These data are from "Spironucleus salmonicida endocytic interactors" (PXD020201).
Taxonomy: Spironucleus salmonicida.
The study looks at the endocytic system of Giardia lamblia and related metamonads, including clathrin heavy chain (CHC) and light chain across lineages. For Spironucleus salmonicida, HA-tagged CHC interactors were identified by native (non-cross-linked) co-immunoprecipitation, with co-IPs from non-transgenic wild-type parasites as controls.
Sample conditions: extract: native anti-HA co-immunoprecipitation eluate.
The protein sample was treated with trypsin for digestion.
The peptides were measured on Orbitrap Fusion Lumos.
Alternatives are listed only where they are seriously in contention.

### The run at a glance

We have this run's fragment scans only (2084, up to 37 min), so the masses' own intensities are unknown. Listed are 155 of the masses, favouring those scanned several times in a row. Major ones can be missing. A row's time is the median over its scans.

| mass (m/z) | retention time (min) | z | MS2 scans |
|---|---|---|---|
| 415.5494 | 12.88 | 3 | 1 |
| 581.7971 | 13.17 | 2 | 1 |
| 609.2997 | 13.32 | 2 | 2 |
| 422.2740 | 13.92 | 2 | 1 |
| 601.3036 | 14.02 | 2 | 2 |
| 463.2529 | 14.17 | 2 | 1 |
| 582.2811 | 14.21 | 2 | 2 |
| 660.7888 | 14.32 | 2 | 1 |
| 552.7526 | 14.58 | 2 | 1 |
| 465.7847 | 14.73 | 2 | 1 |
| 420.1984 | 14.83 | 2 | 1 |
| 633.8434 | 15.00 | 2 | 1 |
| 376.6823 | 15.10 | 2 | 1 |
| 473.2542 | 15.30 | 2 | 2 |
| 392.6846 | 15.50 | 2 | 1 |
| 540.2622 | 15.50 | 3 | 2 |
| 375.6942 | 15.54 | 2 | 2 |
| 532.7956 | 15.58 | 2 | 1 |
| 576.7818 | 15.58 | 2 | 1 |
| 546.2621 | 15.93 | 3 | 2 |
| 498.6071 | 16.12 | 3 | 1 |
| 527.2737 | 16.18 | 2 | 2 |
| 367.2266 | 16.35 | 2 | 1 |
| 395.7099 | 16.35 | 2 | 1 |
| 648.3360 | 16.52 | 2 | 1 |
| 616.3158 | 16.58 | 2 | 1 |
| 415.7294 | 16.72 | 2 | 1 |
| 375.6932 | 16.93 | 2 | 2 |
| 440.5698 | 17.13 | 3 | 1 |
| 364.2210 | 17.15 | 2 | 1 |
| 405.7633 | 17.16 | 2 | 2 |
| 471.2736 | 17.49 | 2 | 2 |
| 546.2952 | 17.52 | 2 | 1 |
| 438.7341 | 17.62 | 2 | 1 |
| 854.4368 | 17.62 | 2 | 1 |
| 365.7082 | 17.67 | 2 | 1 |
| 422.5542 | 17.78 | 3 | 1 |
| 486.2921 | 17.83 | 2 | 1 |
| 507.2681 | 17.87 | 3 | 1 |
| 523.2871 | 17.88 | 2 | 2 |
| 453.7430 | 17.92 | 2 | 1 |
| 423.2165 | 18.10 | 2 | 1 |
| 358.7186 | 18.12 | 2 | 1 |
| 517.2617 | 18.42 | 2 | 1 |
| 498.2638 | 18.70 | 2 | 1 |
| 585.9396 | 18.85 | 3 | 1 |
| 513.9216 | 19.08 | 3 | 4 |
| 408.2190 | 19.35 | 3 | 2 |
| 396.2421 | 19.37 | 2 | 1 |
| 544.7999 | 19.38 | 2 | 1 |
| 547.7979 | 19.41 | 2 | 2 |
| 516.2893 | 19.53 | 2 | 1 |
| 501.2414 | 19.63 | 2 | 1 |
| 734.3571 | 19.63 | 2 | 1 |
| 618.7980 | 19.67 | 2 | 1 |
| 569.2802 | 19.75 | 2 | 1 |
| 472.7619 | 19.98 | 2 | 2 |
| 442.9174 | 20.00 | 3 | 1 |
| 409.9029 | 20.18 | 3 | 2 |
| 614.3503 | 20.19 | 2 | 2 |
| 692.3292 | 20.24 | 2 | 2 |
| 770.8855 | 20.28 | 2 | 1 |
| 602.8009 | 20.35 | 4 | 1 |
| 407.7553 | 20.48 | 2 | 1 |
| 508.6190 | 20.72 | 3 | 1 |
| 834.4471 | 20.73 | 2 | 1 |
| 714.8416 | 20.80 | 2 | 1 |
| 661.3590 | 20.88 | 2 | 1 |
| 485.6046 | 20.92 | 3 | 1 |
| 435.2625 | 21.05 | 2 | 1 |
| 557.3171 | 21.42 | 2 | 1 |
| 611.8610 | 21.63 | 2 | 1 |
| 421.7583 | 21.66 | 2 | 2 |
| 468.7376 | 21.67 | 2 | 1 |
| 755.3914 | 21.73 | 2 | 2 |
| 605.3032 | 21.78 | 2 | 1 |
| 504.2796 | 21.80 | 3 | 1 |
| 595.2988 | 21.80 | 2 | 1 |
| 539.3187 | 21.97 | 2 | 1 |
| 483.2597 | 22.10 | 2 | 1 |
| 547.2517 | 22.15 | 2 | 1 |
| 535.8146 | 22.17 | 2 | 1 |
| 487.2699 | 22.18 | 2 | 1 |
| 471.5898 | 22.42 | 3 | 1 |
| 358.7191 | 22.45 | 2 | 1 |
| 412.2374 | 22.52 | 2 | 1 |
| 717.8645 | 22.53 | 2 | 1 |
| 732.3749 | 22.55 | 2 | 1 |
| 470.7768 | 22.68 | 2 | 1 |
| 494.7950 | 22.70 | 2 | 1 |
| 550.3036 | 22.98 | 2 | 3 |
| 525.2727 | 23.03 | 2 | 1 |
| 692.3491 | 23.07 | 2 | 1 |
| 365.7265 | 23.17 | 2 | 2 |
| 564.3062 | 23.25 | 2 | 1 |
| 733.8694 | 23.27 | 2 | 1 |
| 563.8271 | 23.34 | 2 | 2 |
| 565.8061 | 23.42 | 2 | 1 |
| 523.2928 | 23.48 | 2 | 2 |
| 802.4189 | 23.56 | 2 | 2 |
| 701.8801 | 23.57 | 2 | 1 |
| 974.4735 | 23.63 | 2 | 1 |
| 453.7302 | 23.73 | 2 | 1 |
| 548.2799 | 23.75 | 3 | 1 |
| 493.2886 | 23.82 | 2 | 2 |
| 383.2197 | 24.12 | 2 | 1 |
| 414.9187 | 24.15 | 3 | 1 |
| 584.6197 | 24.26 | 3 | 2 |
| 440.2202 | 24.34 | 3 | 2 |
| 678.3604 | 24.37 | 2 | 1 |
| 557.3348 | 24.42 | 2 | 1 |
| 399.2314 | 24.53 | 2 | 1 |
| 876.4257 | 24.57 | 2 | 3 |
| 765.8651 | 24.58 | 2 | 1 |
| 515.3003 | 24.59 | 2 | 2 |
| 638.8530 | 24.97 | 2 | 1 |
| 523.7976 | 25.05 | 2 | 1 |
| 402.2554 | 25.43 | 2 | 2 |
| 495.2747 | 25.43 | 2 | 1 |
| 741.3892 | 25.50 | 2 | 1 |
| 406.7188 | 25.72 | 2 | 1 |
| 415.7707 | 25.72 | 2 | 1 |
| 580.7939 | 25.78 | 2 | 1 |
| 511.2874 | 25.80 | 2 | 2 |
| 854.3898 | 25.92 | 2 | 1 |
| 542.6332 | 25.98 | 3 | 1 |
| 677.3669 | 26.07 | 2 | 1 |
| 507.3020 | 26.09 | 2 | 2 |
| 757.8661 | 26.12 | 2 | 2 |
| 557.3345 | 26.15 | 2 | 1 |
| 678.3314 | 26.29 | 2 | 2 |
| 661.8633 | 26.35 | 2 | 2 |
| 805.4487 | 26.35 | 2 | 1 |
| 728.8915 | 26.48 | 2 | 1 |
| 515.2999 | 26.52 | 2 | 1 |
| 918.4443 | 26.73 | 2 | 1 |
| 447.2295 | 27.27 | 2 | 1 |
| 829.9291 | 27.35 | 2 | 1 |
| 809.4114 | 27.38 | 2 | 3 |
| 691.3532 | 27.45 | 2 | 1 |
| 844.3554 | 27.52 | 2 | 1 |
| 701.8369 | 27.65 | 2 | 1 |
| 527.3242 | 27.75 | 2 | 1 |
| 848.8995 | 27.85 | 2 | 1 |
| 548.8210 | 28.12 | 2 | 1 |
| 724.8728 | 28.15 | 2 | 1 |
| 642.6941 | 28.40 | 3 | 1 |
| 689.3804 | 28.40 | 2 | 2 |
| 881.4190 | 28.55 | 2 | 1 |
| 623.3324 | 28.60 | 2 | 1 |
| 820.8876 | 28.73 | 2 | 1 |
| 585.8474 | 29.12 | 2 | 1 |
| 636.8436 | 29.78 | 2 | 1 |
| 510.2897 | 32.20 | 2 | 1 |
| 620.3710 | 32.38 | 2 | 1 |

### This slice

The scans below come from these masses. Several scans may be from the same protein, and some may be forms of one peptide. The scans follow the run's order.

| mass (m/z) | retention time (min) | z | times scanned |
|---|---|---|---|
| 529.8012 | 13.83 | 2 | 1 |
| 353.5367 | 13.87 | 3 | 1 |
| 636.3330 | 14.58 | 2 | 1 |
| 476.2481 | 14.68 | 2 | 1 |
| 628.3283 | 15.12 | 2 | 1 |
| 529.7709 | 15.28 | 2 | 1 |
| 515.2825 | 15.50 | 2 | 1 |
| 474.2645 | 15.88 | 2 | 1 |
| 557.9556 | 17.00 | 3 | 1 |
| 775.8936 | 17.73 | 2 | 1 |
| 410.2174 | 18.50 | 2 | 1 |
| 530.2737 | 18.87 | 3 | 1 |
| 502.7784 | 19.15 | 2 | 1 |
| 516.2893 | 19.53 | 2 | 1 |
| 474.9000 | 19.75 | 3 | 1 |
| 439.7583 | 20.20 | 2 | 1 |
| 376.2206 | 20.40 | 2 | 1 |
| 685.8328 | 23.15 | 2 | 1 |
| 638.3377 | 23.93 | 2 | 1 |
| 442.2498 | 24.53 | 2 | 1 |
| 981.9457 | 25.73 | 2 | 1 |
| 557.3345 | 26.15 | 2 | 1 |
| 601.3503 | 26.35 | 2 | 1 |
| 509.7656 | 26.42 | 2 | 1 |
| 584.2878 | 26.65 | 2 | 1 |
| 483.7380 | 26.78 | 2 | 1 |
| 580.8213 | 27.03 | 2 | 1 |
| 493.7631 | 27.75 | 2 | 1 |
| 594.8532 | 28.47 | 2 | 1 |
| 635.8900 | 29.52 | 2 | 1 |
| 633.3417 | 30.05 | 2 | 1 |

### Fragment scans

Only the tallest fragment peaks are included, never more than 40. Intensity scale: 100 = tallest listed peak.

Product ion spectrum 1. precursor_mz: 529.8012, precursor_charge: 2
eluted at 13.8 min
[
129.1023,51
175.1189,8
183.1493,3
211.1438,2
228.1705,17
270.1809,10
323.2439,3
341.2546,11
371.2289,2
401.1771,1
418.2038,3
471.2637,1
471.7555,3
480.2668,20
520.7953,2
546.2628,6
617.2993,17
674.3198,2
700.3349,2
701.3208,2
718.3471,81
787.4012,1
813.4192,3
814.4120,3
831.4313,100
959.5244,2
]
Peak labels:
175.12	y1
418.20	y3
546.26	y4
617.30	y5
718.35	y6
831.43	y7
959.52	y8
480.27	y8^2+
228.17	b2
341.25	b3
401.18	y3-17
700.33	y6-18
701.32	y6-17
813.42	y7-18
814.41	y7-17
471.26	y8-18^2+
471.76	y8-17^2+
211.14	b2-17
323.24	b3-18
520.80	prec-18^2+
Matches:
1. VKITAQQDR (0.99)
Source protein: Actin (SS50377_15845, V6LIA4)

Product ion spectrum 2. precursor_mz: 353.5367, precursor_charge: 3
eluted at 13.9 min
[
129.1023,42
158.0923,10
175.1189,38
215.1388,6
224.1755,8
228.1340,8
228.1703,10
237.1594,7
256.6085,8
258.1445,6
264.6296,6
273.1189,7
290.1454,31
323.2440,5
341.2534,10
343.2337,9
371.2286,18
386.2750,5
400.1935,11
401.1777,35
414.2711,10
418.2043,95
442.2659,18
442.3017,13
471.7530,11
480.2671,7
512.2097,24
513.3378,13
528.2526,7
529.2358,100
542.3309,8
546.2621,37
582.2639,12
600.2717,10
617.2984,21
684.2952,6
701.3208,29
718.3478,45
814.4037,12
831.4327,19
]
Same neutral mass as scan 1, at another charge and at about the same time. Recurring here: that scan's b3, y1, y3, y4, y5, y6, y7 and y8^2+.
Peak labels:
175.12	y1
290.15	y2
418.20	y3
546.26	y4
617.30	y5
718.35	y6
831.43	y7
480.27	y8^2+
228.17	b2
341.25	b3
442.30	b4
513.34	b5
158.09	y1-17
273.12	y2-17
400.19	y3-18
401.18	y3-17
528.25	y4-18
529.24	y4-17
264.63	y4-18^2+
600.27	y5-17
701.32	y6-17
814.40	y7-17
471.75	y8-17^2+
323.24	b3-18
215.14	internal IT
343.23	internal KIT
414.27	internal KITA
Matches:
1. VKITAQQDR (0.99)
Source protein: Actin (SS50377_15845, V6LIA4)

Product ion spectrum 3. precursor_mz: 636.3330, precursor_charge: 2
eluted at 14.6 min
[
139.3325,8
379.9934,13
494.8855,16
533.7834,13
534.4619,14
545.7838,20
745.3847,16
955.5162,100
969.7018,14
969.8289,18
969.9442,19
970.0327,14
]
Peak labels:
745.38	y6
955.52	y8
533.78	y9-17^2+
Matches:
1. STQPLTPDEKR (0.60)
2. another sequence or form (0.40)
Source protein: Uncharacterized protein (SS50377_11248, V6LVL0), if the peptide is right

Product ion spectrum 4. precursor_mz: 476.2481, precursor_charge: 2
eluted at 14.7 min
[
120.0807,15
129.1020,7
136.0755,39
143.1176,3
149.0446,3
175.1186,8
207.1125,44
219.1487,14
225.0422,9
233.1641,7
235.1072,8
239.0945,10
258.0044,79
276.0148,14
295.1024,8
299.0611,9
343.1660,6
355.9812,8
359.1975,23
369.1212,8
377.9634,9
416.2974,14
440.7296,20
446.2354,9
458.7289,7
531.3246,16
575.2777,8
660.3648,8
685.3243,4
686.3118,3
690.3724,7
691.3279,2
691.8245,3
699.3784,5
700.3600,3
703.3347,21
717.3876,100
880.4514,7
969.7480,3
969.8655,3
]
Peak labels:
175.12	y1
416.30	y3
531.32	y4
660.36	y5
717.39	y6
359.20	y6^2+
880.45	y7
440.73	y7^2+
235.11	b2
699.38	y6-18
700.36	y6-17
207.11	a2
136.08	Imm-Y
Matches:
1. AYGEDKLR (0.99)
Source protein: Bifunctional phosphopantothenoylcysteine decarboxylase-phosphopantothenate synthase (SS50377_11314, V6LXQ4)

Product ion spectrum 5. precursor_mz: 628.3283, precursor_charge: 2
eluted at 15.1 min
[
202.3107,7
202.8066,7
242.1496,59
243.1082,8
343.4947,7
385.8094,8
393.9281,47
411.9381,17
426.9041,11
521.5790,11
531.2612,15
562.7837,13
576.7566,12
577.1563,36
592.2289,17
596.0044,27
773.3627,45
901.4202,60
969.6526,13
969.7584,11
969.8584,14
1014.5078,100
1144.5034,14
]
Peak labels:
531.26	y4
773.36	y6
901.42	y7
1014.51	y8
242.15	b2
243.11	internal QN
Matches:
1. IQLQNQNQNR (0.90)
Source protein: Uncharacterized protein (SS50377_16410, V6LHL7)

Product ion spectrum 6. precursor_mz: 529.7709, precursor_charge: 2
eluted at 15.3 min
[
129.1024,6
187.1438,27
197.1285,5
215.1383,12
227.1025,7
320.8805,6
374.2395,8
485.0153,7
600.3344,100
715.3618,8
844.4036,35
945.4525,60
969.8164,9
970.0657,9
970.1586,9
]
Peak labels:
374.24	y3
600.33	y5
715.36	y6
844.40	y7
945.45	y8
215.14	b2
129.10	y1-18
197.13	b2-18
187.14	a2
227.10	internal PE
Matches:
1. ITEDPEVQK (0.99)
Source protein: mitogen-activated protein kinase kinase (SS50377_15019, V6LK51)

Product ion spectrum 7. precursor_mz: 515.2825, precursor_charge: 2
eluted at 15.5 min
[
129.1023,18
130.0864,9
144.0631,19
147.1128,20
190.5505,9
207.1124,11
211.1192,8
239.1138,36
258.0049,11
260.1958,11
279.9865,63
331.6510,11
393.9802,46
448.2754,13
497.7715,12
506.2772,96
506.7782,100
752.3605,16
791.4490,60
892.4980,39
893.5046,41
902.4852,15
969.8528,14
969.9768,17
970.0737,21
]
Peak labels:
147.11	y1
260.20	y2
448.28	y4
791.45	y7
892.50	y8
239.11	b2
129.10	y1-18
130.09	y1-17
752.36	b7-18
211.12	a2
506.28	prec-18^2+
506.78	prec-18^2+ isotope
893.50	y8 isotope
Matches:
1. HTITESTLK (0.99)
Source protein: Ubiquitin carboxyl-terminal hydrolase family protein (SS50377_19108, V6LCI9)

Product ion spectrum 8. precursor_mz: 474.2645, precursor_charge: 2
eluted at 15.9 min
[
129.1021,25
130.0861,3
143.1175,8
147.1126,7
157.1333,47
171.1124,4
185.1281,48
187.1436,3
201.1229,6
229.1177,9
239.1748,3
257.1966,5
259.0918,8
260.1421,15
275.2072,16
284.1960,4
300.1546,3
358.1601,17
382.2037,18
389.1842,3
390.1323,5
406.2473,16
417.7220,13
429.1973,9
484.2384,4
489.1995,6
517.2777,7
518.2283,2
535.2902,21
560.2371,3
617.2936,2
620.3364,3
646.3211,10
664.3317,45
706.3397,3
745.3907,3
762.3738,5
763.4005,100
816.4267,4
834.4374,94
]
Peak labels:
147.11	y1
275.21	y2
406.25	y3
535.29	y4
664.33	y5
763.40	y6
382.20	y6^2+
834.44	y7
417.72	y7^2+
185.13	b2
284.20	b3
129.10	y1-18
130.09	y1-17
257.20	y2-18
517.28	y4-18
646.32	y5-18
745.39	y6-18
816.43	y7-18
157.13	a2
143.12	internal AV-28
171.11	internal AV
201.12	internal VE-28
229.12	internal VE
259.09	internal EE
260.14	internal MK
300.15	internal AVE
358.16	internal VEE
389.18	internal EMK
390.13	internal EEM
429.20	internal AVEE
489.20	internal VEEM
518.23	internal EEMK
Matches:
1. IAVEEMKK (0.99)
Source protein: Uncharacterized protein (SS50377_11797, V6LUZ0)

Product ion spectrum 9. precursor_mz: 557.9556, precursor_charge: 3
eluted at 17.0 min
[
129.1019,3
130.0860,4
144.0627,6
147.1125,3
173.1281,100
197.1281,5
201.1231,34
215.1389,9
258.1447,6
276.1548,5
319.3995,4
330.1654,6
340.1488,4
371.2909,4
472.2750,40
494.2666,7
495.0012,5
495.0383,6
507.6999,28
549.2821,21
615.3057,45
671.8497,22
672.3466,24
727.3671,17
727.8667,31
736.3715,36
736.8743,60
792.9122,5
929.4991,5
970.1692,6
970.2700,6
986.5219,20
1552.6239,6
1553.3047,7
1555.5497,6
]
Peak labels:
147.11	y1
276.15	y2
472.28	y4
929.50	y8
986.52	y9
615.31	y11^2+
671.85	y12^2+
736.37	y13^2+
792.91	y14^2+
201.12	b2
330.17	b3
129.10	y1-18
130.09	y1-17
258.14	y2-18
549.28	y10-17^2+
727.37	y13-18^2+
173.13	a2
197.13	internal PV
672.35	y12^2+ isotope
736.87	y13^2+ isotope
Matches:
1. SLEIDQGSQNKPVEK (0.99)
Source protein: Mu adaptin (SS50377_12961, V6LTI6)

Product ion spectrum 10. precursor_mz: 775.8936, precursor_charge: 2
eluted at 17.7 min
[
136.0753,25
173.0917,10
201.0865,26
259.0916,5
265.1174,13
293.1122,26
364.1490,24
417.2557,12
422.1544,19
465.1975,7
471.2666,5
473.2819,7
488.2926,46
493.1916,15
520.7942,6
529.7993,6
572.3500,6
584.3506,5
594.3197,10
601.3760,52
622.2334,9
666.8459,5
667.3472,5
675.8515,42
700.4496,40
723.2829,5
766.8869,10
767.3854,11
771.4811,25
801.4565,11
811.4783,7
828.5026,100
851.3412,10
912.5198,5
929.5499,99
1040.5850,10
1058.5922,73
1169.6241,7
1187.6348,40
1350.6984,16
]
Peak labels:
417.26	y3
488.29	y4
601.38	y5
700.45	y6
771.48	y7
828.50	y8
929.55	y9
1058.59	y10
529.80	y10^2+
1187.63	y11
594.32	y11^2+
1350.70	y12
675.85	y12^2+
201.09	b2
364.15	b3
493.19	b4
622.23	b5
723.28	b6
851.34	b8
471.27	y4-17
584.35	y5-17
811.48	y8-17
912.52	y9-17
1040.59	y10-18
520.79	y10-18^2+
1169.62	y11-18
666.85	y12-18^2+
173.09	a2
465.20	a4
766.89	prec-18^2+
767.39	prec-17^2+
259.09	internal EE
265.12	internal EY-28
293.11	internal EY
422.15	internal EYE
136.08	Imm-Y
667.35	y12-18^2+ isotope
Matches:
1. AEYEETGAVIANRK (0.99)
Source protein: Actin (SS50377_15845, V6LIA4)

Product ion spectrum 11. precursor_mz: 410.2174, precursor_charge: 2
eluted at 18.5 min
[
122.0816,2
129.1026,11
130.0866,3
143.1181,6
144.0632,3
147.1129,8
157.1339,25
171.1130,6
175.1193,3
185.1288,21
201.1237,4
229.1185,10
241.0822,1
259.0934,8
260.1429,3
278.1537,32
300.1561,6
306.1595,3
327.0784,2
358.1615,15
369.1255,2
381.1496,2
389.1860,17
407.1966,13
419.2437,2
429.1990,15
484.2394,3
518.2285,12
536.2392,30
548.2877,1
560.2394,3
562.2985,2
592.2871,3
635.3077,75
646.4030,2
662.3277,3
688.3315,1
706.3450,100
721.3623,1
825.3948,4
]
Relative to scan 8, the neutral mass is about 128.09 Da lighter. The peaks in common include scan 8's b2 and y1. Moved by the same mass: that scan's y3 to 278.15 (y2 here), y4 to 407.20 (y3 here), y5 to 536.24 (y4 here), y6 to 635.31 (y5 here), y7 to 706.35 (y6 here).
Peak labels:
147.11	y1
278.15	y2
407.20	y3
536.24	y4
635.31	y5
706.35	y6
185.13	b2
129.10	y1-18
130.09	y1-17
260.14	y2-18
389.19	y3-18
518.23	y4-18
688.33	y6-18
157.13	a2
143.12	internal AV-28
171.11	internal AV
201.12	internal VE-28
229.12	internal VE
241.08	internal EE-18
259.09	internal EE
300.16	internal AVE
358.16	internal VEE
429.20	internal AVEE
Matches:
1. IAVEEMK (0.99)
Source protein: Uncharacterized protein (SS50377_11797, V6LUZ0)

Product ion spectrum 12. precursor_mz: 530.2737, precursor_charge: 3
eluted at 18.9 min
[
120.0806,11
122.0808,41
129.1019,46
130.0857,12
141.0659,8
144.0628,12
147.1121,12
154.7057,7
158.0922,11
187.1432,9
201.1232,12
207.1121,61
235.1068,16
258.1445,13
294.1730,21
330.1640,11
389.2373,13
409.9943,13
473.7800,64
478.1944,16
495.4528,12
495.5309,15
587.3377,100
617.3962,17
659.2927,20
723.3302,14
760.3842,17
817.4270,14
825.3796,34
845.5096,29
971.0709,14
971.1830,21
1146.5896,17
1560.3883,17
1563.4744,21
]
Peak labels:
147.11	y1
389.24	y3
587.34	y5
294.17	y5^2+
817.43	y7
1146.59	y10
659.29	b6
129.10	y1-18
130.09	y1-17
258.14	y2-18
158.09	a2
330.16	internal SEI
Matches:
1. NAEKSEITEPTLEK (0.90)
Source protein: Uncharacterized protein (SS50377_11797, V6LUZ0)

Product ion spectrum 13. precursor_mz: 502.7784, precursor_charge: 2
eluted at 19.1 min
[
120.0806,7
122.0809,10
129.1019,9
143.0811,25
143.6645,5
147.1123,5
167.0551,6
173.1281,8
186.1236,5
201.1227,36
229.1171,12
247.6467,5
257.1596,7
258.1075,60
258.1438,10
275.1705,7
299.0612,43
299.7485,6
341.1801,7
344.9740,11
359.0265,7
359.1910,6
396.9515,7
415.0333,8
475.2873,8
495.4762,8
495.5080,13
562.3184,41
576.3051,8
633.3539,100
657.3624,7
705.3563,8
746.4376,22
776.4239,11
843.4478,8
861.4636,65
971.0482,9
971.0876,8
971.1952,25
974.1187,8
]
Peak labels:
147.11	y1
275.17	y2
475.29	y4
562.32	y5
633.35	y6
746.44	y7
861.46	y8
143.08	b2
258.11	b3
129.10	y1-18
257.16	y2-18
258.14	y2-17
843.45	y8-18
173.13	internal SL-28
201.12	internal SL
229.12	internal DI
359.19	internal IASS
Matches:
1. AADIASSLQK with an M+1 precursor (0.99)
Source protein: Bifunctional phosphopantothenoylcysteine decarboxylase-phosphopantothenate synthase (SS50377_11314, V6LXQ4)

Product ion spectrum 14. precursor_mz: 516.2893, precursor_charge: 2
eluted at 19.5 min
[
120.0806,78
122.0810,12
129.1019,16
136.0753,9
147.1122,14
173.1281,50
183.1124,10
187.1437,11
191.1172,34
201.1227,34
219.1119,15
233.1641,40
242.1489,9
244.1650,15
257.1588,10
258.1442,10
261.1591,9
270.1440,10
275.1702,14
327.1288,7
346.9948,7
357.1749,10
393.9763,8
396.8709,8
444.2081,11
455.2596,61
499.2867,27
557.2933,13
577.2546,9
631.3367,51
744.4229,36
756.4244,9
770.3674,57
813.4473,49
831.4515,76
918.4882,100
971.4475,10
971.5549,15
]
Peak labels:
147.11	y1
275.17	y2
631.34	y5
744.42	y6
831.45	y7
918.49	y8
201.12	b2
129.10	y1-18
257.16	y2-18
258.14	y2-17
499.29	y4-17
813.45	y7-18
183.11	b2-18
270.14	b3-18
173.13	a2
242.15	internal QI
357.17	internal LDQ
444.21	internal SLDQ
Matches:
1. ISSLDQIQK (0.99)
Source protein: Uncharacterized protein (SS50377_14815, V6LWR4)

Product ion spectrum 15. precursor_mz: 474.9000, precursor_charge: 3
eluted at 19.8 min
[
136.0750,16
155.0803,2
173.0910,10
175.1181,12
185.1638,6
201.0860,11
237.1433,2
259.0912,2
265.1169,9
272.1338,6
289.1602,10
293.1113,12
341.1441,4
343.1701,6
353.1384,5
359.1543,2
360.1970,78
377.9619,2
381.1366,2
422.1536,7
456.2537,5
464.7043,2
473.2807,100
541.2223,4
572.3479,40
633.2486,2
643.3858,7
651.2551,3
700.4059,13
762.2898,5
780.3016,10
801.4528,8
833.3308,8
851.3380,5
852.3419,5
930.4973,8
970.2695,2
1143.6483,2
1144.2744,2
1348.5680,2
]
Against scan 10, this peptide measures about 128.09 Da lighter. The peaks in common include scan 10's b2 and b8. Shifted by that mass: scan 10's y3 to 289.16 (y2 here), y4 to 360.20 (y3 here), y5 to 473.28 (y4 here), y6 to 572.35 (y5 here), y7 to 643.39 (y6 here).
Peak labels:
175.12	y1
289.16	y2
360.20	y3
473.28	y4
237.14	y4^2+
572.35	y5
643.39	y6
700.41	y7
801.45	y8
930.50	y9
201.09	b2
780.30	b7
851.34	b8
272.13	y2-17
343.17	y3-17
456.25	y4-17
762.29	b7-18
833.33	b8-18
173.09	a2
259.09	internal EE
265.12	internal EY-28
293.11	internal EY
359.15	internal ETGA
422.15	internal EYE
136.08	Imm-Y
852.34	b8 isotope
Matches:
1. AEYEETGAVIANR (0.99)
Source protein: Actin (SS50377_15845, V6LIA4)

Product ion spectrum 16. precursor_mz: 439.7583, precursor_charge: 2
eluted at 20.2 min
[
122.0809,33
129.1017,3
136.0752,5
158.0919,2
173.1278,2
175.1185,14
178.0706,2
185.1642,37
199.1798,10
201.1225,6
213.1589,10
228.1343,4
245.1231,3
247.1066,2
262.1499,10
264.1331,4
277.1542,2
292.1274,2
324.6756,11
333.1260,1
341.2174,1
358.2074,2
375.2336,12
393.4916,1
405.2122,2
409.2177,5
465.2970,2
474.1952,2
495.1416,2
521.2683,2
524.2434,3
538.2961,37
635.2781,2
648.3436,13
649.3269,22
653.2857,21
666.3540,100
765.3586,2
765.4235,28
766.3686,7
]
Peak labels:
175.12	y1
262.15	y2
375.23	y3
538.30	y4
666.35	y5
765.42	y6
213.16	b2
341.22	b3
158.09	y1-17
245.12	y2-17
358.21	y3-17
521.27	y4-17
648.34	y5-18
649.33	y5-17
324.68	y5-18^2+
185.16	a2
173.13	internal LS-28
201.12	internal LS
228.13	internal VQ
264.13	internal QY-28
277.15	internal YL
292.13	internal QY
405.21	internal QYL
136.08	Imm-Y
Matches:
1. IVQYLSR (0.99)
Source protein: Uncharacterized protein (SS50377_18788, V6LDG2)

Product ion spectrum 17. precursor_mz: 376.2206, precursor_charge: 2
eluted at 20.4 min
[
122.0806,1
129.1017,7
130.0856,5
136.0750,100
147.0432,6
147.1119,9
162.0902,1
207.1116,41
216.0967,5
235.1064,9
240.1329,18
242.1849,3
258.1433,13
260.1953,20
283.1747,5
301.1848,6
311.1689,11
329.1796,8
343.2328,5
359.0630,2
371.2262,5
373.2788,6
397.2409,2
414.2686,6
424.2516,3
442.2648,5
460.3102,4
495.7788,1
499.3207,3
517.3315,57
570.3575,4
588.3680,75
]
Peak labels:
147.11	y1
260.20	y2
373.28	y3
460.31	y4
517.33	y5
588.37	y6
235.11	b2
129.10	y1-18
130.09	y1-17
242.18	y2-18
499.32	y5-18
570.36	y6-18
207.11	a2
216.10	internal AGS
240.13	internal GSL-18
258.14	internal GSL
329.18	internal AGSL
371.23	internal GSLL
136.08	Imm-Y
Matches:
1. YAGSLLK (0.99)
Source protein: tRNA (5-methylaminomethyl-2-thiouridylate)-methyltransferase (SS50377_15499, V6LIW3)

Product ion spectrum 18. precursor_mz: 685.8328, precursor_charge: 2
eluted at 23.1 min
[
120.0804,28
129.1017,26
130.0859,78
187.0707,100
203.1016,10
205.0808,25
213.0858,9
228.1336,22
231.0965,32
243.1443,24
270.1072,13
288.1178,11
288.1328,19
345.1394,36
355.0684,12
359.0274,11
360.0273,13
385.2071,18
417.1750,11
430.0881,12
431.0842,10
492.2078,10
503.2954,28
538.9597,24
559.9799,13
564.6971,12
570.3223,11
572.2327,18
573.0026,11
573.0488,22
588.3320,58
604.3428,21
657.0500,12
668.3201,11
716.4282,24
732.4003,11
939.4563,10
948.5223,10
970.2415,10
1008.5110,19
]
Peak labels:
205.08	y2
228.13	b2
503.30	b4
604.34	b5
732.40	b6
1008.51	b8
187.07	y2-18
288.12	y3-18
345.14	y4-18
492.21	y5-18
120.08	Imm-F
Matches:
1. INKFTQEFGTEG (0.99)
Source protein: Topoisomerase II (SS50377_14299, V6LM12)

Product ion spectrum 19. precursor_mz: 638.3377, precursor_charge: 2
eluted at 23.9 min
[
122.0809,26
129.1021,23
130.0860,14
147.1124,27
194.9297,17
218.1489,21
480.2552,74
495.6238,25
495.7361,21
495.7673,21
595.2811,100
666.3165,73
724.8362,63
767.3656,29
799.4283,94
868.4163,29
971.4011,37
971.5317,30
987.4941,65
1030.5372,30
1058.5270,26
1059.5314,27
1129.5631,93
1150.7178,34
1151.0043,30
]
Peak labels:
147.11	y1
218.15	y2
799.43	b7
987.49	b9
1058.53	b10
1129.56	b11
129.10	y1-18
130.09	y1-17
1030.54	a10
1059.53	b10 isotope
Matches:
1. TRDILAEMGAAK (0.80)
2. another sequence or form (0.20)
Source protein: Bifunctional phosphopantothenoylcysteine decarboxylase-phosphopantothenate synthase (SS50377_11314, V6LXQ4), if the peptide is right

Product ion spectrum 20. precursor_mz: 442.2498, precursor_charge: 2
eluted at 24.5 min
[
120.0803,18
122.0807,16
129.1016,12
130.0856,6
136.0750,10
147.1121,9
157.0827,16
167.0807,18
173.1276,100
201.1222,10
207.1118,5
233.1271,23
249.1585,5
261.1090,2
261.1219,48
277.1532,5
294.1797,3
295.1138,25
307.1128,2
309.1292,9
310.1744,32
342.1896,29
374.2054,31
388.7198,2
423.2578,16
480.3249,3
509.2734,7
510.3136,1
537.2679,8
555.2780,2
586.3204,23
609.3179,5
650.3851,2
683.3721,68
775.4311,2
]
Peak labels:
147.11	y1
310.17	y2
423.26	y3
586.32	y4
683.37	y5
342.19	y5^2+
201.12	b2
129.10	y1-18
130.09	y1-17
173.13	a2
233.13	internal PY-28
249.16	internal YI-28
261.12	internal PY
277.15	internal YI
374.21	internal LPY
537.27	internal PYIY
136.08	Imm-Y
Matches:
1. SLPYIYK (0.98)
Source protein: Uncharacterized protein (SS50377_14229, V6LLU0)

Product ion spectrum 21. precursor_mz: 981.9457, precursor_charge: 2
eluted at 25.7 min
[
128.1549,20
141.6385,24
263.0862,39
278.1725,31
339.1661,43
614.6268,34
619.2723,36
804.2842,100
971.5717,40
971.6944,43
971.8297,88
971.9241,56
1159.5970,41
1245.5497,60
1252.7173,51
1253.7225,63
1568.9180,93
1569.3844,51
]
Peak labels:
263.09	y2
804.28	y7
1245.55	y11
1159.60	b11
Matches:
1. VFDDAGIIEKAPEEADDE (0.60)
2. another sequence or form (0.40)
Source protein: Thiosulfate sulfurtransferase (SS50377_15487, V6LIR2), if the peptide is right

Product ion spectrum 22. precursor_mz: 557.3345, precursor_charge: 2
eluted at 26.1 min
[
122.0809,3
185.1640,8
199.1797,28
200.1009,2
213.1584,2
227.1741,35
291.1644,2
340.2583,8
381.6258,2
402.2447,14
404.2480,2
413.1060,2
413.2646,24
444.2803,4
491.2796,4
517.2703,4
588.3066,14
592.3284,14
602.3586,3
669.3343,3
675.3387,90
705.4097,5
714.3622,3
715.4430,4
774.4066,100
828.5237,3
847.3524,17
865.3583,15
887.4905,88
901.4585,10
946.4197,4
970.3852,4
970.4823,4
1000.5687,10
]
Peak labels:
402.24	y3
517.27	y4
588.31	y5
675.34	y6
774.41	y7
887.49	y8
1000.57	y9
227.17	b2
340.26	b3
199.18	a2
185.16	internal IV-28
213.16	internal IV
Matches:
1. ILIVSADNIR (0.99)
Source protein: Acidic ribosomal protein P0 (SS50377_15851, V6LU42)

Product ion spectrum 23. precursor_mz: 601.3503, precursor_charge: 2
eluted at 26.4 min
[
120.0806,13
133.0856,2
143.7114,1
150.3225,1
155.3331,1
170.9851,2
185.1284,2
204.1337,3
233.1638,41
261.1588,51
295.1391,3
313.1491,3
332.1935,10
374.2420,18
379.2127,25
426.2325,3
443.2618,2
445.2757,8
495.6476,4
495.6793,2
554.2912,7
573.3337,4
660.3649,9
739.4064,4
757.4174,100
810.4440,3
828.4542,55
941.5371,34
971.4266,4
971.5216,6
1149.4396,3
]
Peak labels:
204.13	y2
332.19	y3
573.33	y5
660.36	y6
379.21	y7^2+
828.45	y8
941.54	y9
261.16	b2
374.24	b3
445.28	b4
757.42	b7
810.44	y8-18
739.41	b7-18
233.16	a2
185.13	internal IA
295.14	internal PSQ-18
313.15	internal PSQ
426.23	internal PSQL
554.29	internal PSQLQ
120.08	Imm-F
Matches:
1. LFIAPSQLQGK (0.99)
Source protein: Mu adaptin (SS50377_12961, V6LTI6)

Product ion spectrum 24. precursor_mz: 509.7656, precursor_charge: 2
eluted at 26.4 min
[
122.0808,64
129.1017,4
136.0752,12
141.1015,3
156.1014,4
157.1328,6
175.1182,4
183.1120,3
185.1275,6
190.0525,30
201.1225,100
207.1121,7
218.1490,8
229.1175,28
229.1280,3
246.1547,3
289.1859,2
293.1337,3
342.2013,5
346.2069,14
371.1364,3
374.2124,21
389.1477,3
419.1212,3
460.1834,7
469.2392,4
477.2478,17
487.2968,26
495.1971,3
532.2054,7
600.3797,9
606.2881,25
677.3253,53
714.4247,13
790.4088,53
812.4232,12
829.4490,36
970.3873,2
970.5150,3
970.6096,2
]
Peak labels:
218.15	y2
289.19	y3
346.21	y4
477.25	y5
606.29	y6
677.33	y7
790.41	y8
229.12	b2
342.20	b3
129.10	y1-18
201.12	a2
157.13	internal LA-28
185.13	internal LA
389.15	internal AEMG
Matches:
1. DILAEMGAAK (0.99)
Source protein: Bifunctional phosphopantothenoylcysteine decarboxylase-phosphopantothenate synthase (SS50377_11314, V6LXQ4)

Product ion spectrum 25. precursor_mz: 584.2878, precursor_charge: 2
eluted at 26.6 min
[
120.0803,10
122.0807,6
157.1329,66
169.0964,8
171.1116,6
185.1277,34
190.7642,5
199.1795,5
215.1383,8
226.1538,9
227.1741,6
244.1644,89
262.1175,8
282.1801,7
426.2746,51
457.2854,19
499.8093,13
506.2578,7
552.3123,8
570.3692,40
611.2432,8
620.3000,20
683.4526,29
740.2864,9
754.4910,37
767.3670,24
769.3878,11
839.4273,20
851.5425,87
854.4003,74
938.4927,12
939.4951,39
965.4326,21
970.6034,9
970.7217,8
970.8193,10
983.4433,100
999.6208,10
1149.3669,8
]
Peak labels:
244.16	y2
506.26	y4
620.30	y5
767.37	y6
854.40	y7
983.44	y8
185.13	b2
226.15	y2-18
965.43	y8-18
157.13	a2
262.12	internal FN
120.08	Imm-F
Matches:
1. ALESFNFDPK (0.99)
Source protein: Phosphoglucomutase (SS50377_10853, V6M686)
Likely co-fragmented peptide: AVFPAIIGRPK, charge 2, m/z 584.86; its peaks: b2 171.11, y4 457.29, y5 570.37, y6 683.45, y7 754.49, y8 851.54

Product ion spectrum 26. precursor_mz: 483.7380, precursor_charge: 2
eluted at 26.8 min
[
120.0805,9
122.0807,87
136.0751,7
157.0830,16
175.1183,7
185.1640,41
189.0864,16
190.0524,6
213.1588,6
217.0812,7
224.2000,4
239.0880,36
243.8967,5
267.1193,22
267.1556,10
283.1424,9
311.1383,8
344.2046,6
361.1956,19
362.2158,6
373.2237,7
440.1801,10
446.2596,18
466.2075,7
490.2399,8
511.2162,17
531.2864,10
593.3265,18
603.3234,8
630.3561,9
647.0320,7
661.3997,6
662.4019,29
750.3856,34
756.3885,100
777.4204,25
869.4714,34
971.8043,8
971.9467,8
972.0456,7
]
Peak labels:
175.12	y1
361.20	y2
490.24	y3
603.32	y4
750.39	y5
217.08	b2
189.09	a2
120.08	Imm-F
Matches:
1. SEFIEWR (0.90)
Source protein: Mu adaptin (SS50377_12961, V6LTI6)

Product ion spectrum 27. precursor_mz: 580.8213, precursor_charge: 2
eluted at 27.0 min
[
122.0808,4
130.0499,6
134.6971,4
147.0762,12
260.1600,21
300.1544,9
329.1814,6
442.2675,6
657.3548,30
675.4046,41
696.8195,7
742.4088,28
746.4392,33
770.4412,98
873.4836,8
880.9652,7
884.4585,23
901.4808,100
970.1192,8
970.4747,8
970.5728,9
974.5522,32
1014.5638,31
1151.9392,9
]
Peak labels:
147.08	y1
260.16	y2
329.18	b3
442.27	b4
657.35	b6
770.44	b7
901.48	b8
1014.56	b9
130.05	y1-17
884.46	b8-17
873.48	a8
Matches:
1. KAELTNLMIQ (0.99)
Source protein: tRNA (5-methylaminomethyl-2-thiouridylate)-methyltransferase (SS50377_15499, V6LIW3)

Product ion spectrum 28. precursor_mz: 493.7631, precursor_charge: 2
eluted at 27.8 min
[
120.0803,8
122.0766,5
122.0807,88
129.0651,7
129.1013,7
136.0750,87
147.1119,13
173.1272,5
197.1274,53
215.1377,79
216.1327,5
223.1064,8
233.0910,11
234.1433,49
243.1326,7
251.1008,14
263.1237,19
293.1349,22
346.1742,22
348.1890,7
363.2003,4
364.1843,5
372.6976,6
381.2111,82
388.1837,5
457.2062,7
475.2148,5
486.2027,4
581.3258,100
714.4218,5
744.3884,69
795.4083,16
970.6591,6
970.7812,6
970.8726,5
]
Peak labels:
147.11	y1
234.14	y2
381.21	y3
581.33	y5
744.39	y6
372.70	y6^2+
243.13	b2
129.10	y1-18
216.13	y2-18
363.20	y3-18
364.18	y3-17
388.18	b3-18
475.21	b4-18
215.14	a2
223.11	internal YS-28
233.09	internal YS-18
251.10	internal YS
348.19	internal SIF
120.08	Imm-F
136.08	Imm-Y
Matches:
1. EIYSIFSK (0.99)
Source protein: tRNA (5-methylaminomethyl-2-thiouridylate)-methyltransferase (SS50377_15499, V6LIW3)

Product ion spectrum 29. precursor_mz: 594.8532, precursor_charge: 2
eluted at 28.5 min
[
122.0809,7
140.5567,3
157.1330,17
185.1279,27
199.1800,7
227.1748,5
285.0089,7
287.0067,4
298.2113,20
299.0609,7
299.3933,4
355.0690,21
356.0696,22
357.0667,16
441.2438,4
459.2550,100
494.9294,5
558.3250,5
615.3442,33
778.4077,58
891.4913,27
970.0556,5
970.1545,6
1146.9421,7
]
Peak labels:
459.26	y5
558.33	y6
615.34	y7
778.41	y8
891.49	y9
185.13	b2
298.21	b3
441.24	y5-18
157.13	a2
199.18	internal IL-28
227.17	internal IL
Matches:
1. AILLYGVPGTGK (0.99)
Source protein: Topoisomerase II (SS50377_14299, V6LM12)

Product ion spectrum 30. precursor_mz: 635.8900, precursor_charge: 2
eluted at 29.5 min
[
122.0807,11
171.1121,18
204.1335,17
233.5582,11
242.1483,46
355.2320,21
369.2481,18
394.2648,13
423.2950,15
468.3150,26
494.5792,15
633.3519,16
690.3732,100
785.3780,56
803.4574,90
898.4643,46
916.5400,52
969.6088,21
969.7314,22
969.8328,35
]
Peak labels:
204.13	y2
633.35	y7
690.37	y8
803.46	y9
916.54	y10
171.11	b2
242.15	b3
355.23	b4
468.32	b5
369.25	internal AALL
Matches:
1. VAALLLGGTSLAGK (0.99)
Source protein: Bifunctional phosphopantothenoylcysteine decarboxylase-phosphopantothenate synthase (SS50377_11314, V6LXQ4)

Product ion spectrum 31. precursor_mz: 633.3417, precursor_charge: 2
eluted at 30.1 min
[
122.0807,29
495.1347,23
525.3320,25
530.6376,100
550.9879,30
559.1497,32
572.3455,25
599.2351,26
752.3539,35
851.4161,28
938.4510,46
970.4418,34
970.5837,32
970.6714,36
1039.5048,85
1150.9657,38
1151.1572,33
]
Peak labels:
752.35	y6
851.42	y7
938.45	y8
1039.50	y9
Matches:
1. LLTSVFDDVTR (0.90)
Source protein: Uncharacterized protein (SS50377_15871, V6LIG4)

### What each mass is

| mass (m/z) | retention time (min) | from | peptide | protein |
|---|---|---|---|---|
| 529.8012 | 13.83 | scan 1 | VKITAQQDR | Actin (V6LIA4) |
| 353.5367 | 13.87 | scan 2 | VKITAQQDR | Actin (V6LIA4) |
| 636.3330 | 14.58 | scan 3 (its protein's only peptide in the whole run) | STQPLTPDEKR (uncertain) | Uncharacterized protein (V6LVL0), if the peptide is right (rests on one peptide) |
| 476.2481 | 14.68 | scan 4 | AYGEDKLR | Bifunctional phosphopantothenoylcysteine decarboxylase-phosphopantothenate synthase (V6LXQ4) |
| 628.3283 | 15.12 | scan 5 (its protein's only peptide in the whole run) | IQLQNQNQNR | Uncharacterized protein (V6LHL7) (rests on one peptide) |
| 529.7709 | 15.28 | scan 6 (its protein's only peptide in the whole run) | ITEDPEVQK | mitogen-activated protein kinase kinase (V6LK51) (rests on one peptide) |
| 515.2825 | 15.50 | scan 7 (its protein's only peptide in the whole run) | HTITESTLK | Ubiquitin carboxyl-terminal hydrolase family protein (V6LCI9) (rests on one peptide) |
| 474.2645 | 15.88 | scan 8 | IAVEEMKK | Uncharacterized protein (V6LUZ0) |
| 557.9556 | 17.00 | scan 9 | SLEIDQGSQNKPVEK | Mu adaptin (V6LTI6) |
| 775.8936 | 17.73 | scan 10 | AEYEETGAVIANRK | Actin (V6LIA4) |
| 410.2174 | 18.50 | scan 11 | IAVEEMK | Uncharacterized protein (V6LUZ0) |
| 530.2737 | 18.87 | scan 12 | NAEKSEITEPTLEK | Uncharacterized protein (V6LUZ0) |
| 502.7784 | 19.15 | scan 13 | AADIASSLQK with an M+1 precursor | Bifunctional phosphopantothenoylcysteine decarboxylase-phosphopantothenate synthase (V6LXQ4) |
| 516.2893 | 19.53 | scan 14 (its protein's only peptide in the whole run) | ISSLDQIQK | Uncharacterized protein (V6LWR4) (rests on one peptide) |
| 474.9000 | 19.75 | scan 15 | AEYEETGAVIANR | Actin (V6LIA4) |
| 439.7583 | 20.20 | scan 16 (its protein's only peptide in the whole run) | IVQYLSR | Uncharacterized protein (V6LDG2) (rests on one peptide) |
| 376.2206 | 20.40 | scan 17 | YAGSLLK | tRNA (5-methylaminomethyl-2-thiouridylate)-methyltransferase (V6LIW3) |
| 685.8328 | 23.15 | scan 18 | INKFTQEFGTEG | Topoisomerase II (V6LM12) |
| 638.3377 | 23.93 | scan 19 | TRDILAEMGAAK (uncertain) | Bifunctional phosphopantothenoylcysteine decarboxylase-phosphopantothenate synthase (V6LXQ4), if the peptide is right |
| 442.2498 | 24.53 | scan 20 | SLPYIYK | Uncharacterized protein (V6LLU0) |
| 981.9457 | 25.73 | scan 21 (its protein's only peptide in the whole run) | VFDDAGIIEKAPEEADDE (uncertain) | Thiosulfate sulfurtransferase (V6LIR2), if the peptide is right (rests on one peptide) |
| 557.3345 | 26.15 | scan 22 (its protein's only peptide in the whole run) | ILIVSADNIR | Acidic ribosomal protein P0 (V6LU42) (rests on one peptide) |
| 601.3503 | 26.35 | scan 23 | LFIAPSQLQGK | Mu adaptin (V6LTI6) |
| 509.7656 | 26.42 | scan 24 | DILAEMGAAK | Bifunctional phosphopantothenoylcysteine decarboxylase-phosphopantothenate synthase (V6LXQ4) |
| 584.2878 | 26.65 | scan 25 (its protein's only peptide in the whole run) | ALESFNFDPK | Phosphoglucomutase (V6M686) (rests on one peptide) |
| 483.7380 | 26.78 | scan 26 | SEFIEWR | Mu adaptin (V6LTI6) |
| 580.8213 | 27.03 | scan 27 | KAELTNLMIQ | tRNA (5-methylaminomethyl-2-thiouridylate)-methyltransferase (V6LIW3) |
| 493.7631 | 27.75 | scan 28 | EIYSIFSK | tRNA (5-methylaminomethyl-2-thiouridylate)-methyltransferase (V6LIW3) |
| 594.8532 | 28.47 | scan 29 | AILLYGVPGTGK | Topoisomerase II (V6LM12) |
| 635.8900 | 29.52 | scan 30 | VAALLLGGTSLAGK | Bifunctional phosphopantothenoylcysteine decarboxylase-phosphopantothenate synthase (V6LXQ4) |
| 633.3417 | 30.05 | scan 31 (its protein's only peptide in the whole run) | LLTSVFDDVTR | Uncharacterized protein (V6LIG4) (rests on one peptide) |

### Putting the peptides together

- Scans 1, 2, 10 and 15: 3 peptides of Actin (SS50377_15845, V6LIA4). These scans cover residues 328-336 and 361-374 of its 376 residues.
- Scans 4, 13, 24 and 30: 4 peptides of Bifunctional phosphopantothenoylcysteine decarboxylase-phosphopantothenate synthase (SS50377_11314, V6LXQ4). These scans cover residues 28-37, 183-196, 308-317 and 334-341 of its 398 residues. Scan 19 may belong here too.
- Scans 8, 11 and 12: 3 peptides of Uncharacterized protein (SS50377_11797, V6LUZ0). These scans cover residues 150-157 and 175-188 of its 322 residues.
- Scans 9, 23 and 26: 3 peptides of Mu adaptin (SS50377_12961, V6LTI6). These scans cover residues 129-139, 321-327 and 379-393 of its 408 residues.
- Scans 17, 27 and 28: 3 peptides of tRNA (5-methylaminomethyl-2-thiouridylate)-methyltransferase (SS50377_15499, V6LIW3). These scans cover residues 93-99, 329-336 and 362-371 of its 371 residues.
- Scans 18 and 29: 2 peptides of Topoisomerase II (SS50377_14299, V6LM12). These scans cover residues 150-161 and 405-416 of its 416 residues.